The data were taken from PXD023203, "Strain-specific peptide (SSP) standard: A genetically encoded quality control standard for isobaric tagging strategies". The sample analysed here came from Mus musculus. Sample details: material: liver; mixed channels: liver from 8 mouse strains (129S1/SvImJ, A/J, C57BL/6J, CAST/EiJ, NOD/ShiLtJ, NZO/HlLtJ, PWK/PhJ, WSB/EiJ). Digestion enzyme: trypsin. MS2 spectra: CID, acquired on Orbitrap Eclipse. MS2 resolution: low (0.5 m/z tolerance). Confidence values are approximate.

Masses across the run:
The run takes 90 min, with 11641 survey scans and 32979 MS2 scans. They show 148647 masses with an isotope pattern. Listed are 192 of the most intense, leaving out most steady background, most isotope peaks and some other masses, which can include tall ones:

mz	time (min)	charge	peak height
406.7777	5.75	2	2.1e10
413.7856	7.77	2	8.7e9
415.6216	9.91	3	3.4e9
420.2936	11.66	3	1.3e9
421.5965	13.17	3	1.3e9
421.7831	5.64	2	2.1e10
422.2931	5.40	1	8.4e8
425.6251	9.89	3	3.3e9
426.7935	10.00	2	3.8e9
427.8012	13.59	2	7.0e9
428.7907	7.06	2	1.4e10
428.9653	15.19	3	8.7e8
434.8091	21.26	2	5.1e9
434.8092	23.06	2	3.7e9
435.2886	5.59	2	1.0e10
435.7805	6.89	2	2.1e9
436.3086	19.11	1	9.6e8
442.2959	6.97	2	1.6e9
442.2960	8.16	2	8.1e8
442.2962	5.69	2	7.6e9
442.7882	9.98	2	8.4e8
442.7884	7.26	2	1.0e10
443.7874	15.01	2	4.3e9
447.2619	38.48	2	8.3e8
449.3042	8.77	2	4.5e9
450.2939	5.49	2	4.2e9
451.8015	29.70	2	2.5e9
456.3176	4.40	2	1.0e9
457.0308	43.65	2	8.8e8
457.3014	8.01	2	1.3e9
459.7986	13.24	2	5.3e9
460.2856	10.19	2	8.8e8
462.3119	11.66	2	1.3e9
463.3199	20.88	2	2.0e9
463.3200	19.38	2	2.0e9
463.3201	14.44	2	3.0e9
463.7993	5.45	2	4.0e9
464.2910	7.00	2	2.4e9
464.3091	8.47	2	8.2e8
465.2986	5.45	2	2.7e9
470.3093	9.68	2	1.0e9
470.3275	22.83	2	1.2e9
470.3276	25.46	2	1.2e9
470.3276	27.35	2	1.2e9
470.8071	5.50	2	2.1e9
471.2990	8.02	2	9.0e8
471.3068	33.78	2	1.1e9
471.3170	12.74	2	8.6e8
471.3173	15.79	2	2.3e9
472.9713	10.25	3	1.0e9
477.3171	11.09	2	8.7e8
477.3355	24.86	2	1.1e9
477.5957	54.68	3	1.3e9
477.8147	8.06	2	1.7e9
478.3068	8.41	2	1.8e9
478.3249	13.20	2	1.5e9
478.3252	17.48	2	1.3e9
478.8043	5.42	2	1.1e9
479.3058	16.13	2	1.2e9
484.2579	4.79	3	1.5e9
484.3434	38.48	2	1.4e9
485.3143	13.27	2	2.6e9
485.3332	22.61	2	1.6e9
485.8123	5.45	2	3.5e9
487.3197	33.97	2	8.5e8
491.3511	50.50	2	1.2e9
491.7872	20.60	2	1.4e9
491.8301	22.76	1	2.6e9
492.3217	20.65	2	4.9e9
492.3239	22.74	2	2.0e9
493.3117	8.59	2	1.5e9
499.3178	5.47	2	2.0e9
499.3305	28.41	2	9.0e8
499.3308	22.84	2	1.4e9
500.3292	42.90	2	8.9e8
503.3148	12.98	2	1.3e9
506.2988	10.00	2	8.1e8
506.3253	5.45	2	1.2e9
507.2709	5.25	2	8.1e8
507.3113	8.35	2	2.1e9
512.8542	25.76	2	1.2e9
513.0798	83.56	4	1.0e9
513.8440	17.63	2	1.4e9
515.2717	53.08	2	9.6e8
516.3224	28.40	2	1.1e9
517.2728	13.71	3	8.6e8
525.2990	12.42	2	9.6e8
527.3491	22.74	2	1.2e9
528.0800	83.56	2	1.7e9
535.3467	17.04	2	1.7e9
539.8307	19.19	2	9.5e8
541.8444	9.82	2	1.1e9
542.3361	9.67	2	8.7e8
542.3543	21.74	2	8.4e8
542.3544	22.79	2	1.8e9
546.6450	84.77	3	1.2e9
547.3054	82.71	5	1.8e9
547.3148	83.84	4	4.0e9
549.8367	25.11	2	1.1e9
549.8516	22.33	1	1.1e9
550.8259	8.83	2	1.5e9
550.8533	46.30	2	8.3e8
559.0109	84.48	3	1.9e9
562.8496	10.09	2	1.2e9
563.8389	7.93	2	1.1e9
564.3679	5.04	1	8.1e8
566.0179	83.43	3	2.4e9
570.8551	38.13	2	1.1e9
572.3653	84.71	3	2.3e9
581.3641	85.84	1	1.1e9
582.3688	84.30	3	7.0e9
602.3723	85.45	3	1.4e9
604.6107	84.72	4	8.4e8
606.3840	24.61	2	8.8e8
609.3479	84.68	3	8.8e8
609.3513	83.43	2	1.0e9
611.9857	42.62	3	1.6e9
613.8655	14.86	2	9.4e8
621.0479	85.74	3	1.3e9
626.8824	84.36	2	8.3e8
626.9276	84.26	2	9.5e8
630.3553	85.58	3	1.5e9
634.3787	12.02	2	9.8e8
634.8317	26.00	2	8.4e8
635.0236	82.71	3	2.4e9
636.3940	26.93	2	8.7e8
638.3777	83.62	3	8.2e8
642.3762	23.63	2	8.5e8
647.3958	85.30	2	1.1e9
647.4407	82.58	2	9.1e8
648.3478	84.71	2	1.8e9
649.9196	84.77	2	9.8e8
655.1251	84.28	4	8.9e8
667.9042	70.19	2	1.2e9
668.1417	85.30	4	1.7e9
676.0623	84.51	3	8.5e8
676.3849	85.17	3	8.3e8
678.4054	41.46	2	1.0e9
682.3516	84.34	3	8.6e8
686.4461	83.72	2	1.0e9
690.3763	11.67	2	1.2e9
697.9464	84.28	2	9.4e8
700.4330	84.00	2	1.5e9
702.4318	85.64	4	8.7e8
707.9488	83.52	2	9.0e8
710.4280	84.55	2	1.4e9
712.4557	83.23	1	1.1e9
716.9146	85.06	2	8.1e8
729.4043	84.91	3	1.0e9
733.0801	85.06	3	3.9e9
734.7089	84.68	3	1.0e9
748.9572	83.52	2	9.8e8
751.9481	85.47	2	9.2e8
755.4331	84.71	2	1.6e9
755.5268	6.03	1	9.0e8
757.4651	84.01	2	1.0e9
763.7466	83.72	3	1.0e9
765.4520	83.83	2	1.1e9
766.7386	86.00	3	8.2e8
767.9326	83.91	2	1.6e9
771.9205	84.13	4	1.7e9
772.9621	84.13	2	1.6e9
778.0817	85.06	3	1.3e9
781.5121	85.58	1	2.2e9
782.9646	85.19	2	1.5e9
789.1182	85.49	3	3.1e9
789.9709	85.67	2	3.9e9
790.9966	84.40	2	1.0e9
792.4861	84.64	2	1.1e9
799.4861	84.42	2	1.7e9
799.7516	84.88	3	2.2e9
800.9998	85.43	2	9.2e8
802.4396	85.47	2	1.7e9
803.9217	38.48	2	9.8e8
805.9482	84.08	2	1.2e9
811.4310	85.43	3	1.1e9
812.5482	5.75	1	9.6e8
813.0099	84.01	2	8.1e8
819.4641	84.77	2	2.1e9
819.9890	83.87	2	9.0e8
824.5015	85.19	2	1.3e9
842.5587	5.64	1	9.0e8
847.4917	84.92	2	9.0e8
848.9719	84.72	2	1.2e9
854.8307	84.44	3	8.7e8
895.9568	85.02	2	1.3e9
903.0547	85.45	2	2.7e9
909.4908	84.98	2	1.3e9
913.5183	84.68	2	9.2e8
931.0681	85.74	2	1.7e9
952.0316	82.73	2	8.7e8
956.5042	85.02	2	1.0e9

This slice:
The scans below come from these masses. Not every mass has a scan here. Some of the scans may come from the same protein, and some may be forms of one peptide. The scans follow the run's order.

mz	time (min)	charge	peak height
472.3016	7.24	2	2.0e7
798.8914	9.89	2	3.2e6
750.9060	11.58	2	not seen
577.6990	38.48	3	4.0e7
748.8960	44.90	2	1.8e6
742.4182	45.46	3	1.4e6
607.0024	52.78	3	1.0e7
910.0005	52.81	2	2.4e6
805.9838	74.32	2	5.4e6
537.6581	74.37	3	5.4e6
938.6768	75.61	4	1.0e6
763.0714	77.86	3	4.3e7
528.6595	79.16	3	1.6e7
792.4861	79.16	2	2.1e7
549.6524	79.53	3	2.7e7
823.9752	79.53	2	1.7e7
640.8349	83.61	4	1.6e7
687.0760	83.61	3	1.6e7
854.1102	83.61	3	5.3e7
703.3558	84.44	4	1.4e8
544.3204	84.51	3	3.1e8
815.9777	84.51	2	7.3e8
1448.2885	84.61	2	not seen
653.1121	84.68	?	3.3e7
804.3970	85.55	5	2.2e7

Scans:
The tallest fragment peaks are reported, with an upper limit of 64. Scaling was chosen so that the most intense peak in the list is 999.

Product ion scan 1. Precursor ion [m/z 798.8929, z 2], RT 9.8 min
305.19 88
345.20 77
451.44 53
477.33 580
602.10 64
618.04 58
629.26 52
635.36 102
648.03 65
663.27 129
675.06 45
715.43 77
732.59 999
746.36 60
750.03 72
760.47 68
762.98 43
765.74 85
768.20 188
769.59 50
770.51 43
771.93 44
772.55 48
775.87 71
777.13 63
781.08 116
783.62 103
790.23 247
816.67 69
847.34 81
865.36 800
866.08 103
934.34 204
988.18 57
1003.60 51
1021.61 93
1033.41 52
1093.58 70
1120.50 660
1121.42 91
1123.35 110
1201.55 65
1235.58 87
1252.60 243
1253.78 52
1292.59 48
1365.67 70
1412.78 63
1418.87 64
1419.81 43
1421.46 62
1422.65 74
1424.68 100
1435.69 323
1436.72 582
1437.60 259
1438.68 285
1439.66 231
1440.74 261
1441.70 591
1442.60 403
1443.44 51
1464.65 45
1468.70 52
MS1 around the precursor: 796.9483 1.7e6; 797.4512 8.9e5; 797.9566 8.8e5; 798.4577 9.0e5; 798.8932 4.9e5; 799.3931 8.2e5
Annotated peaks: 345.20 y3, 732.59 y7, 847.34 y8, 934.34 y9, 1033.41 y10, 1120.50 y11, 1235.58 y12, 477.33 b2, 663.27 b4, 865.36 b6, 1123.35 b9, 1252.60 b10, 1422.65 b12, 715.43 y7-NH3, 635.36 a4, 1121.42 y11 M+1, 1253.78 b10 M+1
Best candidate: (tmtpro)-GDSVSDNGSEAVR, probability 0.99
Source protein: Programmed cell death protein 4 (Pdcd4, Q61823)

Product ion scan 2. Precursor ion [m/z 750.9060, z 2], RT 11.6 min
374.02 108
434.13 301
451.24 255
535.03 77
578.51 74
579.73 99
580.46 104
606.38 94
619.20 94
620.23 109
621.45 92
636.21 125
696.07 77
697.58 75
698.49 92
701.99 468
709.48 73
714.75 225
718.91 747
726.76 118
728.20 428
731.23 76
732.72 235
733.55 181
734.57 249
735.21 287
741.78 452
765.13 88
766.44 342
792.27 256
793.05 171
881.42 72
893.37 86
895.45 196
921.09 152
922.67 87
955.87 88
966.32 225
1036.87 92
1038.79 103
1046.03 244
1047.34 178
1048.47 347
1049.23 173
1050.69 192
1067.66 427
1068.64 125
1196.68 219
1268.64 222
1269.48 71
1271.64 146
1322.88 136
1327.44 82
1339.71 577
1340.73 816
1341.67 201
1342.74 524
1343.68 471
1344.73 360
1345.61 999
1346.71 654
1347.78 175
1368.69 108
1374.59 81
Annotated peaks: 451.24 y1, 580.46 y2, 709.48 y3, 766.44 y4, 895.45 y5, 966.32 y6, 1067.66 y7, 434.13 b1, 535.03 b2, 606.38 b3, 735.21 b4, 792.27 b5, 741.78 precursor-H2O^2+, 1068.64 y7 M+1
Best candidate: (tmtpro)-ETAEGEEK(tmtpro), probability 0.99
Source protein: Caldesmon 1 (Cald1, E9QA16)

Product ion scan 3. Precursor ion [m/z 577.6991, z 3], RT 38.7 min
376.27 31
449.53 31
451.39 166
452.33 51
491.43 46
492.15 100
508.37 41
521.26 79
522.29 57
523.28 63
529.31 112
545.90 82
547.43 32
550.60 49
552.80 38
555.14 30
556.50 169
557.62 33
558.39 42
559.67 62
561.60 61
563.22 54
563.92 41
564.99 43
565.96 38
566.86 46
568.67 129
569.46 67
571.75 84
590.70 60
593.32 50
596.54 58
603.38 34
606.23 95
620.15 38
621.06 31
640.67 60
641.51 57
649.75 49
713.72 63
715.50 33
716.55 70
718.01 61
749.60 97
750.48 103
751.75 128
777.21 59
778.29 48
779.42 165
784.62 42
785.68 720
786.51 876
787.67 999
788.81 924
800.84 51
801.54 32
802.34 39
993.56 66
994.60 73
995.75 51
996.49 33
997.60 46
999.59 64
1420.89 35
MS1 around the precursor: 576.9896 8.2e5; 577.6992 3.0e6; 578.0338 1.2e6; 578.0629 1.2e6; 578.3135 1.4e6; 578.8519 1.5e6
Annotated peaks: 451.39 y1, 492.15 y3^2+, 556.50 y4^2+, 606.23 y5^2+, 521.26 b2, 749.60 b4, 571.75 precursor-H2O^3+, 452.33 y1 M+1
Best candidate: (tmtpro)-SEVEVK(tmtpro)K(tmtpro), probability 0.90
Source protein: Betaine--homocysteine S-methyltransferase 1 (Bhmt, O35490)

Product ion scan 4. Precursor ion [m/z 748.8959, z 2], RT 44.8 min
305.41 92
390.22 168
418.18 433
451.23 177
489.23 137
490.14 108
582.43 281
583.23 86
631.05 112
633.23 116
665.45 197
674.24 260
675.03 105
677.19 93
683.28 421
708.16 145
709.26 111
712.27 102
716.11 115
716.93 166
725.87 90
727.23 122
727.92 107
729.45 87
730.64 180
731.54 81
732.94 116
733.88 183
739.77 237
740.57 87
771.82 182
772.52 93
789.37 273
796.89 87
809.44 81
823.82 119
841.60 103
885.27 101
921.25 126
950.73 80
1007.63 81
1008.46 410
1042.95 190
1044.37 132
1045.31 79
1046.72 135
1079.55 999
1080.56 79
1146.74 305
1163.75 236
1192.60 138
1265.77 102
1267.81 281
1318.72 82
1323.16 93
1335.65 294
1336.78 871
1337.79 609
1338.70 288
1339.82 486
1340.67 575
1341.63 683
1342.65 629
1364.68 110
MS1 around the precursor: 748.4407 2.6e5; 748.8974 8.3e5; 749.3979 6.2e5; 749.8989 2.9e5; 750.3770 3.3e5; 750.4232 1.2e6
Annotated peaks: 708.16 y6, 921.25 y8, 1008.46 y9, 1079.55 y10, 418.18 b1, 489.23 b2, 633.23 b4, 789.37 b5, 1163.75 b8, 631.05 b9^2+, 772.52 b5-NH3, 390.22 a1, 739.77 precursor-H2O^2+, 1080.56 y10 M+1
Best candidate: (tmtpro)-IASGRPYNPSM, probability 0.99
Source protein: Betaine--homocysteine S-methyltransferase 1 (Bhmt, O35490)

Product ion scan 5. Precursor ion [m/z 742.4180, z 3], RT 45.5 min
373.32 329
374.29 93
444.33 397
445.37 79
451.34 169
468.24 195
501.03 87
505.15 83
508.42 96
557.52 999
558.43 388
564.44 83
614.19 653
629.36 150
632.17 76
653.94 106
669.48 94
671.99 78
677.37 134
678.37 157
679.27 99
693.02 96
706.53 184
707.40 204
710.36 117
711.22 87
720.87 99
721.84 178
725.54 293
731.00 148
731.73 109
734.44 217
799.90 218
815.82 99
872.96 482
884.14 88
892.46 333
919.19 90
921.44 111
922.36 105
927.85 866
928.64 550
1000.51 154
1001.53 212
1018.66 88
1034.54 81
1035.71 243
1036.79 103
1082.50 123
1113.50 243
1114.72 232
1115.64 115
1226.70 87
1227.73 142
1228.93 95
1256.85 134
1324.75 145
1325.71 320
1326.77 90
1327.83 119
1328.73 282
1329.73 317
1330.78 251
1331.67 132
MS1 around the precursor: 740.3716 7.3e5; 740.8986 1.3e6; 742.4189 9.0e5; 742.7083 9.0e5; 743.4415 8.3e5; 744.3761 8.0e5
Annotated peaks: no assignments
Best candidate: not identified

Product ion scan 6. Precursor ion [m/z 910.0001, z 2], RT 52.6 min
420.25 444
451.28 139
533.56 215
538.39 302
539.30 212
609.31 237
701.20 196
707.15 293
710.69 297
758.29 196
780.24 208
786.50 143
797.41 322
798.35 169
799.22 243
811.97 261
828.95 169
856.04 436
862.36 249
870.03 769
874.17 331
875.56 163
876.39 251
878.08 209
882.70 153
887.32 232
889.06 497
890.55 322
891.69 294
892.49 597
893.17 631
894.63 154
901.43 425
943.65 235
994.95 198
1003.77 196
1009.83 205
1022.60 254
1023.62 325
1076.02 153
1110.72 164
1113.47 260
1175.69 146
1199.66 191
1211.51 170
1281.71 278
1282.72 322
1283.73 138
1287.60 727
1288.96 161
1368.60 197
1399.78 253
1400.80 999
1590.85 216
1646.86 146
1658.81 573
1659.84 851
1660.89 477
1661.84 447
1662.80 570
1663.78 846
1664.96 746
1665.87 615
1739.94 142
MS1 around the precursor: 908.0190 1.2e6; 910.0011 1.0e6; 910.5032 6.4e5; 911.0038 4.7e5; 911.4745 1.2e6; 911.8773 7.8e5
Annotated peaks: 451.28 y1, 538.39 y2, 609.31 y3, 710.69 y4, 797.41 y5, 1199.66 y9, 1399.78 y11, 420.25 b1, 533.56 b2, 1022.60 b7, 1281.71 b10, 1368.60 b11, 901.43 precursor-H2O^2+, 798.35 y5 M+1
Best candidate: (tmtpro)-DLSSSDLSTASK(tmtpro), probability 0.99
Source protein: Pregnancy zone protein (Pzp, Q61838)

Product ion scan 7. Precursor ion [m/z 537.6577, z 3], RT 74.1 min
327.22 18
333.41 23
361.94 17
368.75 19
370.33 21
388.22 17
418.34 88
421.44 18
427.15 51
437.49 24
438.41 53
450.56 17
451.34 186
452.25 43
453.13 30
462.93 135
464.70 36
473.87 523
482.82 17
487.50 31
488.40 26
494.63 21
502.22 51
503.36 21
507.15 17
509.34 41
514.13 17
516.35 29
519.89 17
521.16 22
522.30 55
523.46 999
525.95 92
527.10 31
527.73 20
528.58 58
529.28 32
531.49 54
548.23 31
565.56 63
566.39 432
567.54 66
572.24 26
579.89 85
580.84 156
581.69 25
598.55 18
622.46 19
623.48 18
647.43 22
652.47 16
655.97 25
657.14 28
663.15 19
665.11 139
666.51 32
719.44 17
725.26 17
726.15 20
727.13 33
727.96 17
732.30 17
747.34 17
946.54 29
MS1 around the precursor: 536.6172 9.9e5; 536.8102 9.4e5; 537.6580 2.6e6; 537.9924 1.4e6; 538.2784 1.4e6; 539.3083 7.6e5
Annotated peaks: 451.34 y1, 566.39 y2, 418.34 b1, 531.49 b2, 438.41 b5^2+, 946.54 b6, 473.87 b6^2+, 523.46 b7^2+, 580.84 b8^2+, 647.43 y3-H2O, 452.25 y1 M+1, 567.54 y2 M+1
Best candidate: (tmtpro)-LLTDQAVDK(tmtpro), probability 0.99
Source protein: Pregnancy zone protein (Pzp, Q61838)

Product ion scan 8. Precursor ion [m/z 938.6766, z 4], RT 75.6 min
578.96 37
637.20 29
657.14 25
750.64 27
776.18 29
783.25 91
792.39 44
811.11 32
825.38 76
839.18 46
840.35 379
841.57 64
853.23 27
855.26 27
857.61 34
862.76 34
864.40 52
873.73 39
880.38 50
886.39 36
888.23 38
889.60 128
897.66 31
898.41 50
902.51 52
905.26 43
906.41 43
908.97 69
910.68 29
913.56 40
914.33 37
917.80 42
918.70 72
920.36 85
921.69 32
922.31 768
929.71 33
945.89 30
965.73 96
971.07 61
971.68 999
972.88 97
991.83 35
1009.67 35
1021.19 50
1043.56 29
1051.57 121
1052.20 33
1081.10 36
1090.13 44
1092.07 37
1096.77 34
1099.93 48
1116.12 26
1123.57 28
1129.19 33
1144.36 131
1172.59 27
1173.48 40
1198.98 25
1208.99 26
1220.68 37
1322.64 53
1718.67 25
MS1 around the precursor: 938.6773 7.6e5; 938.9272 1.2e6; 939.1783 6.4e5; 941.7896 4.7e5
Annotated peaks: no assignments
Best candidate: not identified

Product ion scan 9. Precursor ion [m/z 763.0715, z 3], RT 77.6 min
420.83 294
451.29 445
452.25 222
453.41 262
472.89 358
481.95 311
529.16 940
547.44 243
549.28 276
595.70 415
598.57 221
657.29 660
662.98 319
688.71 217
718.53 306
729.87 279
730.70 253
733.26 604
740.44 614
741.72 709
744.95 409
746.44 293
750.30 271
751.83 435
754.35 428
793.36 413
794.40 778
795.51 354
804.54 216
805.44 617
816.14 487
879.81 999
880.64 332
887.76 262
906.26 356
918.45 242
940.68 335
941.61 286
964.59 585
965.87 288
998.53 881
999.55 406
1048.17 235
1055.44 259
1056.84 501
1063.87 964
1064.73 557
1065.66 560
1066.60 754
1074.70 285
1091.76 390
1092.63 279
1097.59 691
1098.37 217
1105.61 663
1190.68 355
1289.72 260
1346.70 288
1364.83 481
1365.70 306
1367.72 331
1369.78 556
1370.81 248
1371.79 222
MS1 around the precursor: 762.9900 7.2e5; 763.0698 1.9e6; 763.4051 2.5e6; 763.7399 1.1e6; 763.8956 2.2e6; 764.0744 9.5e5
Annotated peaks: 529.16 y5, 657.29 y6, 794.40 y7, 998.53 y9, 1097.59 y10, 549.28 y10^2+, 662.98 y12^2+, 741.72 y14^2+, 547.44 b2, 805.44 b4, 1190.68 b8, 1289.72 b9, 1346.70 b10, 816.14 b12^2+, 879.81 b13^2+, 1048.17 b17-H2O^2+, 795.51 y7 M+1, 999.55 y9 M+1
Best candidate: (tmtpro)-LEEETGQVVGFHQPGSIR, probability 0.99
Source protein: Dimethylglycine dehydrogenase, mitochondrial (Dmgdh, Q9DBT9)

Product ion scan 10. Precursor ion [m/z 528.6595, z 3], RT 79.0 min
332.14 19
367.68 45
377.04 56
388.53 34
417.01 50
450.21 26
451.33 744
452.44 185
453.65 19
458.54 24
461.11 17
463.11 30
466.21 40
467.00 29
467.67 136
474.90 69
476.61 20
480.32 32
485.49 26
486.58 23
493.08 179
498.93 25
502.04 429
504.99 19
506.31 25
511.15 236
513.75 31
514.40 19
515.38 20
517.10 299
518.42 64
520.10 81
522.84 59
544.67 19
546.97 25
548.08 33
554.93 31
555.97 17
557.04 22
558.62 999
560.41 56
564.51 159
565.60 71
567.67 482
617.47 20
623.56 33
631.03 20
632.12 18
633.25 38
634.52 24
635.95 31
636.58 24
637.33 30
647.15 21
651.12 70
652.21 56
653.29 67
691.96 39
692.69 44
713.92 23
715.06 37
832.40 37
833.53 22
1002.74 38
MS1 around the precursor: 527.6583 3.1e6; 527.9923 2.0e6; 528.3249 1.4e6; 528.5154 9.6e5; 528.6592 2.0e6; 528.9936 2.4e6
Annotated peaks: 451.33 y1, 564.51 y2, 474.90 y6^2+, 832.40 b5, 467.67 b6^2+, 511.15 b7^2+, 567.67 b8^2+, 502.04 b7-H2O^2+, 558.62 b8-H2O^2+ or y8^2+, 452.44 y1 M+1, 565.60 y2 M+1, 833.53 b5 M+1
Best candidate: (tmtpro)-YPAPVTSLK(tmtpro), probability 0.99
Source protein: Dimethylglycine dehydrogenase, mitochondrial (Dmgdh, Q9DBT9)

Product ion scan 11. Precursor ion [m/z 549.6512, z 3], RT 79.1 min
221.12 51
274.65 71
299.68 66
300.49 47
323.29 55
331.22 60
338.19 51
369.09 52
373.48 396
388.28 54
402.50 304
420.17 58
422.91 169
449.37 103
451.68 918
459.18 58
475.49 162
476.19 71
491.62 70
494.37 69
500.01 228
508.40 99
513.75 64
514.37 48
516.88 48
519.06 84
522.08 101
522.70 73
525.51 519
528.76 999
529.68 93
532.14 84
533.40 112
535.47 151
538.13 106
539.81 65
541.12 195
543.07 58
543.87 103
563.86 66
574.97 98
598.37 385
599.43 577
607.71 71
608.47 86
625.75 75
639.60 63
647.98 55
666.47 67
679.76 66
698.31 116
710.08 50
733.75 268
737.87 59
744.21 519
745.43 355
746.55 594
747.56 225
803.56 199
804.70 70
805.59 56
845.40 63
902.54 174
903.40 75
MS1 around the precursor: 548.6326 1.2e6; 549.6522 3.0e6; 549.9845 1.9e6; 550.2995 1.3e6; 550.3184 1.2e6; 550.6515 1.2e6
Annotated peaks: 598.37 y2, 299.68 y2^2+, 745.43 y3, 373.48 y3^2+, 422.91 y4^2+, 803.56 b4, 402.50 b4^2+, 902.54 b5, 451.68 b5^2+, 525.51 b6^2+, 533.40 a2, 804.70 b4 M+1, 903.40 b5 M+1
Best candidate: (tmtpro)-QQLEVFM(ox)K(tmtpro), probability 0.99
Source protein: Betaine--homocysteine S-methyltransferase 1 (Bhmt, O35490)

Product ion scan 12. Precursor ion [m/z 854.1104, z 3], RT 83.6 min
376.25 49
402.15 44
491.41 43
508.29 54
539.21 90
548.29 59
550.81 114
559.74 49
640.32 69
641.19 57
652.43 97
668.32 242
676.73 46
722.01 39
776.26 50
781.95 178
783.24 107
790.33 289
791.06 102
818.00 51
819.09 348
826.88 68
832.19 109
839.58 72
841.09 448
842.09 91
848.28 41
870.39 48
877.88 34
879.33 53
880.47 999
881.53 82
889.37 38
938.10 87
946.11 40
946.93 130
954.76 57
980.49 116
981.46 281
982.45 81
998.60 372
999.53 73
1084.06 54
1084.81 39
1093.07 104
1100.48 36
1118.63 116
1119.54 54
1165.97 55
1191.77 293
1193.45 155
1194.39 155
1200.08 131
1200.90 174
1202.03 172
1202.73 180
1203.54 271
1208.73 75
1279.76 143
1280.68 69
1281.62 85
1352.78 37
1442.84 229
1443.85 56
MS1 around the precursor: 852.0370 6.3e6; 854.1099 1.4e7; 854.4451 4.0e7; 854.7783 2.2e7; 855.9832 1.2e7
Annotated peaks: 508.29 y2, 668.32 y3, 880.47 y5, 981.46 y6, 1118.63 y7, 1281.62 y8, 1352.78 y9, 676.73 y9^2+, 1093.07 y16^2+, 376.25 b1, 539.21 b2, 652.43 b3, 870.39 b5, 998.60 b6, 1208.73 b8, 1279.76 b9, 640.32 b9^2+, 1442.84 b10, 722.01 b10^2+, 790.33 b11^2+, 841.09 b12^2+, 946.93 b14^2+, 1100.48 y7-H2O, 946.11 y14-H2O^2+, 1084.06 y16-H2O^2+, 980.49 b6-H2O, 832.19 b12-H2O^2+, 938.10 b14-H2O^2+, 783.24 y4 or b4, 848.28 precursor-H2O^3+, 881.53 y5 M+1, 982.45 y6 M+1, 999.53 b6 M+1, 1119.54 y7 M+1, 1280.68 b9 M+1, 1443.85 b10 M+1
Best candidate: (tmtpro)-AYLMSQPLAYHTPDC(cam)GK(tmtpro), probability 0.99
Source protein: Betaine--homocysteine S-methyltransferase 1 (Bhmt, O35490)

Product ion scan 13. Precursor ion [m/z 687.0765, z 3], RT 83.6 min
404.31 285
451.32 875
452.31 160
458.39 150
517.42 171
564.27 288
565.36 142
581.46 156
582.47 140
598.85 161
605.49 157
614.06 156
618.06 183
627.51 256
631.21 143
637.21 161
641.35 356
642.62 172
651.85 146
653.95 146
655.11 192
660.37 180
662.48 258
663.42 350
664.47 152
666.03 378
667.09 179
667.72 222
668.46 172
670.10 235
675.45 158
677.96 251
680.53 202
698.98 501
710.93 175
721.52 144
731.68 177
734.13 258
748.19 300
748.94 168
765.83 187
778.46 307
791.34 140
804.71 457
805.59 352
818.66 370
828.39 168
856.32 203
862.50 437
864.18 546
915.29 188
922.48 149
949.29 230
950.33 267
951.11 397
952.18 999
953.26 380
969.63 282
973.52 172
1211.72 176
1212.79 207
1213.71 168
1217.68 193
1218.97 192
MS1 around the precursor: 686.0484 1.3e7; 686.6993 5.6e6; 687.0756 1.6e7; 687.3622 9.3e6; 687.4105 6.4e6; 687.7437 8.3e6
Annotated peaks: 451.32 y1, 663.42 y3, 778.46 y4, 458.39 y5^2+, 404.31 b1, 973.52 b6, 641.35 b10^2+, 698.98 b11^2+, 748.19 b12^2+, 804.71 b13^2+, 828.39 y13^2+ or b5-NH3, 452.31 y1 M+1
Best candidate: (tmtpro)-VSQILQGGGHDVIK(tmtpro), probability 0.99
Source protein: UDP-glucuronosyltransferase 3A1 (Ugt3a1, Q3UP75)

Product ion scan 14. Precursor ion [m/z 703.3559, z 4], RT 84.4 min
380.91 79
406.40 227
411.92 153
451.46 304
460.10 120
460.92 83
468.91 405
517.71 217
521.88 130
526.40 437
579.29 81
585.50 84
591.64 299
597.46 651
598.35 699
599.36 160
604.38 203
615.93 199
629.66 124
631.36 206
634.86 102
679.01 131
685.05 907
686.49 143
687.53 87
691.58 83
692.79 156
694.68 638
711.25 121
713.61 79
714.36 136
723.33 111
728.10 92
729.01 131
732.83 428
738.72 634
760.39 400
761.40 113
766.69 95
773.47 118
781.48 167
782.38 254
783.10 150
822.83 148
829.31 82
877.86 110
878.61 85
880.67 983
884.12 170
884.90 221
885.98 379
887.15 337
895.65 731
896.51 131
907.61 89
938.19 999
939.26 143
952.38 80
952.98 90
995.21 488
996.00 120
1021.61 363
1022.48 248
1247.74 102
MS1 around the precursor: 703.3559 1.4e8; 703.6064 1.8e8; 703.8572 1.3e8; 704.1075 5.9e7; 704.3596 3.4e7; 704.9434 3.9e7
Annotated peaks: 451.46 y1, 598.35 y2, 411.92 y4^2+, 468.91 y5^2+, 526.40 y6^2+, 714.36 y9^2+, 782.38 y10^2+, 895.65 y12^2+, 597.46 y12^3+, 952.38 y13^2+, 406.40 b1, 631.36 b3, 760.39 b4, 380.91 b4^2+, 907.61 b5, 1021.61 b6, 1247.74 b8, 692.79 b9^2+, 766.69 b10^2+, 822.83 b11^2+, 880.67 b12^2+, 938.19 b13^2+, 995.21 b14^2+, 738.72 b16^3+, 599.36 y2 M+1, 761.40 b4 M+1, 1022.48 b6 M+1
Best candidate: (tmtpro)-TPQEFNPEHFLDDNHSFK(tmtpro), probability 0.99
Source protein: Cytochrome P450 2F2 (Cyp2f2, P33267)

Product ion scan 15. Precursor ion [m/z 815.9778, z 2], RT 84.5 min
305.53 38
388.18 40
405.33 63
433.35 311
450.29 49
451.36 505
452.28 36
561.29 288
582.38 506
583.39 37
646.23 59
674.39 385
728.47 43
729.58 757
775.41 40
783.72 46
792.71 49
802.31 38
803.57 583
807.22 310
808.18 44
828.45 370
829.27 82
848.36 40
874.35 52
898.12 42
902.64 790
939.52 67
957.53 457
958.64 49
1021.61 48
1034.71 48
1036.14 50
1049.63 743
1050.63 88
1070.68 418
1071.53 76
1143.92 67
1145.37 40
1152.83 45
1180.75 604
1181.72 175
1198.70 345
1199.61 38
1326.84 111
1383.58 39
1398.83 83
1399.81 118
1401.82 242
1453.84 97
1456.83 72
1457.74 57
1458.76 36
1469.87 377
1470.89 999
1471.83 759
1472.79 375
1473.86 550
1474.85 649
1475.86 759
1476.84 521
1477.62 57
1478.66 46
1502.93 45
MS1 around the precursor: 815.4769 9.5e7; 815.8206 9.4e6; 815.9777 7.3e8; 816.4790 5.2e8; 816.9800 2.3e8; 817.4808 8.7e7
Compared with scan 11, this peptide measures about 15.99 Da lighter. The peaks in common include scan 11's b4 and b5. Moved by the same mass: scan 11's y2 to 582.38, y3 to 729.58.
Annotated peaks: 451.36 y1, 582.38 y2, 729.58 y3, 828.45 y4, 957.53 y5, 1070.68 y6, 1198.70 y7, 433.35 b1, 561.29 b2, 674.39 b3, 803.57 b4, 902.64 b5, 1049.63 b6, 1180.75 b7, 939.52 y5-H2O, 405.33 a1, 775.41 a4, 1021.61 a6, 807.22 precursor-H2O^2+, 452.28 y1 M+1, 583.39 y2 M+1, 829.27 y4 M+1, 958.64 y5 M+1, 1050.63 b6 M+1, 1071.53 y6 M+1, 1181.72 b7 M+1, 1199.61 y7 M+1
Best candidate: (tmtpro)-QQLEVFMK(tmtpro), probability 0.99
Source protein: Betaine--homocysteine S-methyltransferase 1 (Bhmt, O35490)

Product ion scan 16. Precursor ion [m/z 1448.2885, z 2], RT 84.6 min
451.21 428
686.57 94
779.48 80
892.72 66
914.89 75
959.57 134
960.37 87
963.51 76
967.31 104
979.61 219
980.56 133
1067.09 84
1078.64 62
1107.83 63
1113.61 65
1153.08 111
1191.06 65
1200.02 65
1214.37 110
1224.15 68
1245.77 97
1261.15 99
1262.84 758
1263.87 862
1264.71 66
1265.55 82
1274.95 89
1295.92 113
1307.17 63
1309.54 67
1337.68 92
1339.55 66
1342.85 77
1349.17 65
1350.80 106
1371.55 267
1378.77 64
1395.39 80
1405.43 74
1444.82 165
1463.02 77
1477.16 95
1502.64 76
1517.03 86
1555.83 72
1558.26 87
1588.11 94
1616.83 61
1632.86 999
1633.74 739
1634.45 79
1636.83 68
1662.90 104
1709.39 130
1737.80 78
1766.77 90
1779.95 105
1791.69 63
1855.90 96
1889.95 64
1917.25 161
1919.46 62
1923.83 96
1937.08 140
Annotated peaks: 451.21 y1, 779.48 y4, 892.72 y5, 979.61 y6, 1078.64 y7, 1262.84 y9, 1153.08 y18^2+, 959.57 b8, 1632.86 b13, 1245.77 y9-NH3, 960.37 b8 M+1, 980.56 y6 M+1, 1633.74 b13 M+1
Best candidate: (tmtpro)-AGASIVGVNC(cam)HFDPSVSLQTVK(tmtpro) with an M+1 precursor, probability 0.55; or (tmtpro)-AGASIVGVN(deam)C(cam)HFDPSVSLQTVK(tmtpro), probability 0.35
Source protein: Betaine--homocysteine S-methyltransferase 1 (Bhmt, O35490)

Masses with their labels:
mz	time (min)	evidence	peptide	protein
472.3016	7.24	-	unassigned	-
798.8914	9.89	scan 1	(tmtpro)-GDSVSDNGSEAVR	Pdcd4
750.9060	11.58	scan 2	(tmtpro)-ETAEGEEK(tmtpro)	Cald1
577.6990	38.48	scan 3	(tmtpro)-SEVEVK(tmtpro)K(tmtpro)	Bhmt
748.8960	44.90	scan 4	(tmtpro)-IASGRPYNPSM	Bhmt
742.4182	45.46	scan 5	unassigned	-
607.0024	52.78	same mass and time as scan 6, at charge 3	(tmtpro)-DLSSSDLSTASK(tmtpro)	Pzp
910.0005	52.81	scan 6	(tmtpro)-DLSSSDLSTASK(tmtpro)	Pzp
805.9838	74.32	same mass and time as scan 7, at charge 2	(tmtpro)-LLTDQAVDK(tmtpro)	Pzp
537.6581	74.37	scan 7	(tmtpro)-LLTDQAVDK(tmtpro)	Pzp
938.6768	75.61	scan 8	unassigned	-
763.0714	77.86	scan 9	(tmtpro)-LEEETGQVVGFHQPGSIR	Dmgdh
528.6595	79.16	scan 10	(tmtpro)-YPAPVTSLK(tmtpro)	Dmgdh
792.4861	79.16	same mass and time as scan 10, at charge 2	(tmtpro)-YPAPVTSLK(tmtpro)	Dmgdh
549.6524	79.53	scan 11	(tmtpro)-QQLEVFM(ox)K(tmtpro)	Bhmt
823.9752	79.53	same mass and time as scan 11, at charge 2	(tmtpro)-QQLEVFM(ox)K(tmtpro)	Bhmt
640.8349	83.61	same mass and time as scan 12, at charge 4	(tmtpro)-AYLMSQPLAYHTPDC(cam)GK(tmtpro)	Bhmt
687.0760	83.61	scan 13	(tmtpro)-VSQILQGGGHDVIK(tmtpro)	Ugt3a1
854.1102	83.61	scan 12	(tmtpro)-AYLMSQPLAYHTPDC(cam)GK(tmtpro)	Bhmt
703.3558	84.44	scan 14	(tmtpro)-TPQEFNPEHFLDDNHSFK(tmtpro)	Cyp2f2
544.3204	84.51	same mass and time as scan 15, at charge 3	(tmtpro)-QQLEVFMK(tmtpro)	Bhmt
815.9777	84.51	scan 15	(tmtpro)-QQLEVFMK(tmtpro)	Bhmt
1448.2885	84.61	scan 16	(tmtpro)-AGASIVGVNC(cam)HFDPSVSLQTVK(tmtpro) with an M+1 precursor (uncertain)	Bhmt
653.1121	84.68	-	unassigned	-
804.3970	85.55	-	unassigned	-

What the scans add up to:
- Scans 3, 4, 11, 12, 15 and 16: 5 peptides of Betaine--homocysteine S-methyltransferase 1 (Bhmt, O35490). These scans cover residues 133-139, 143-150, 208-229, 242-258 and 357-367 of its 407 residues.
- Scans 6 and 7: 2 peptides of Pregnancy zone protein (Pzp, Q61838). These scans cover residues 73-81 and 1240-1251 of its 1495 residues.
- Scans 9 and 10: 2 peptides of Dimethylglycine dehydrogenase, mitochondrial (Dmgdh, Q9DBT9). These scans cover residues 112-129 and 208-216 of its 869 residues.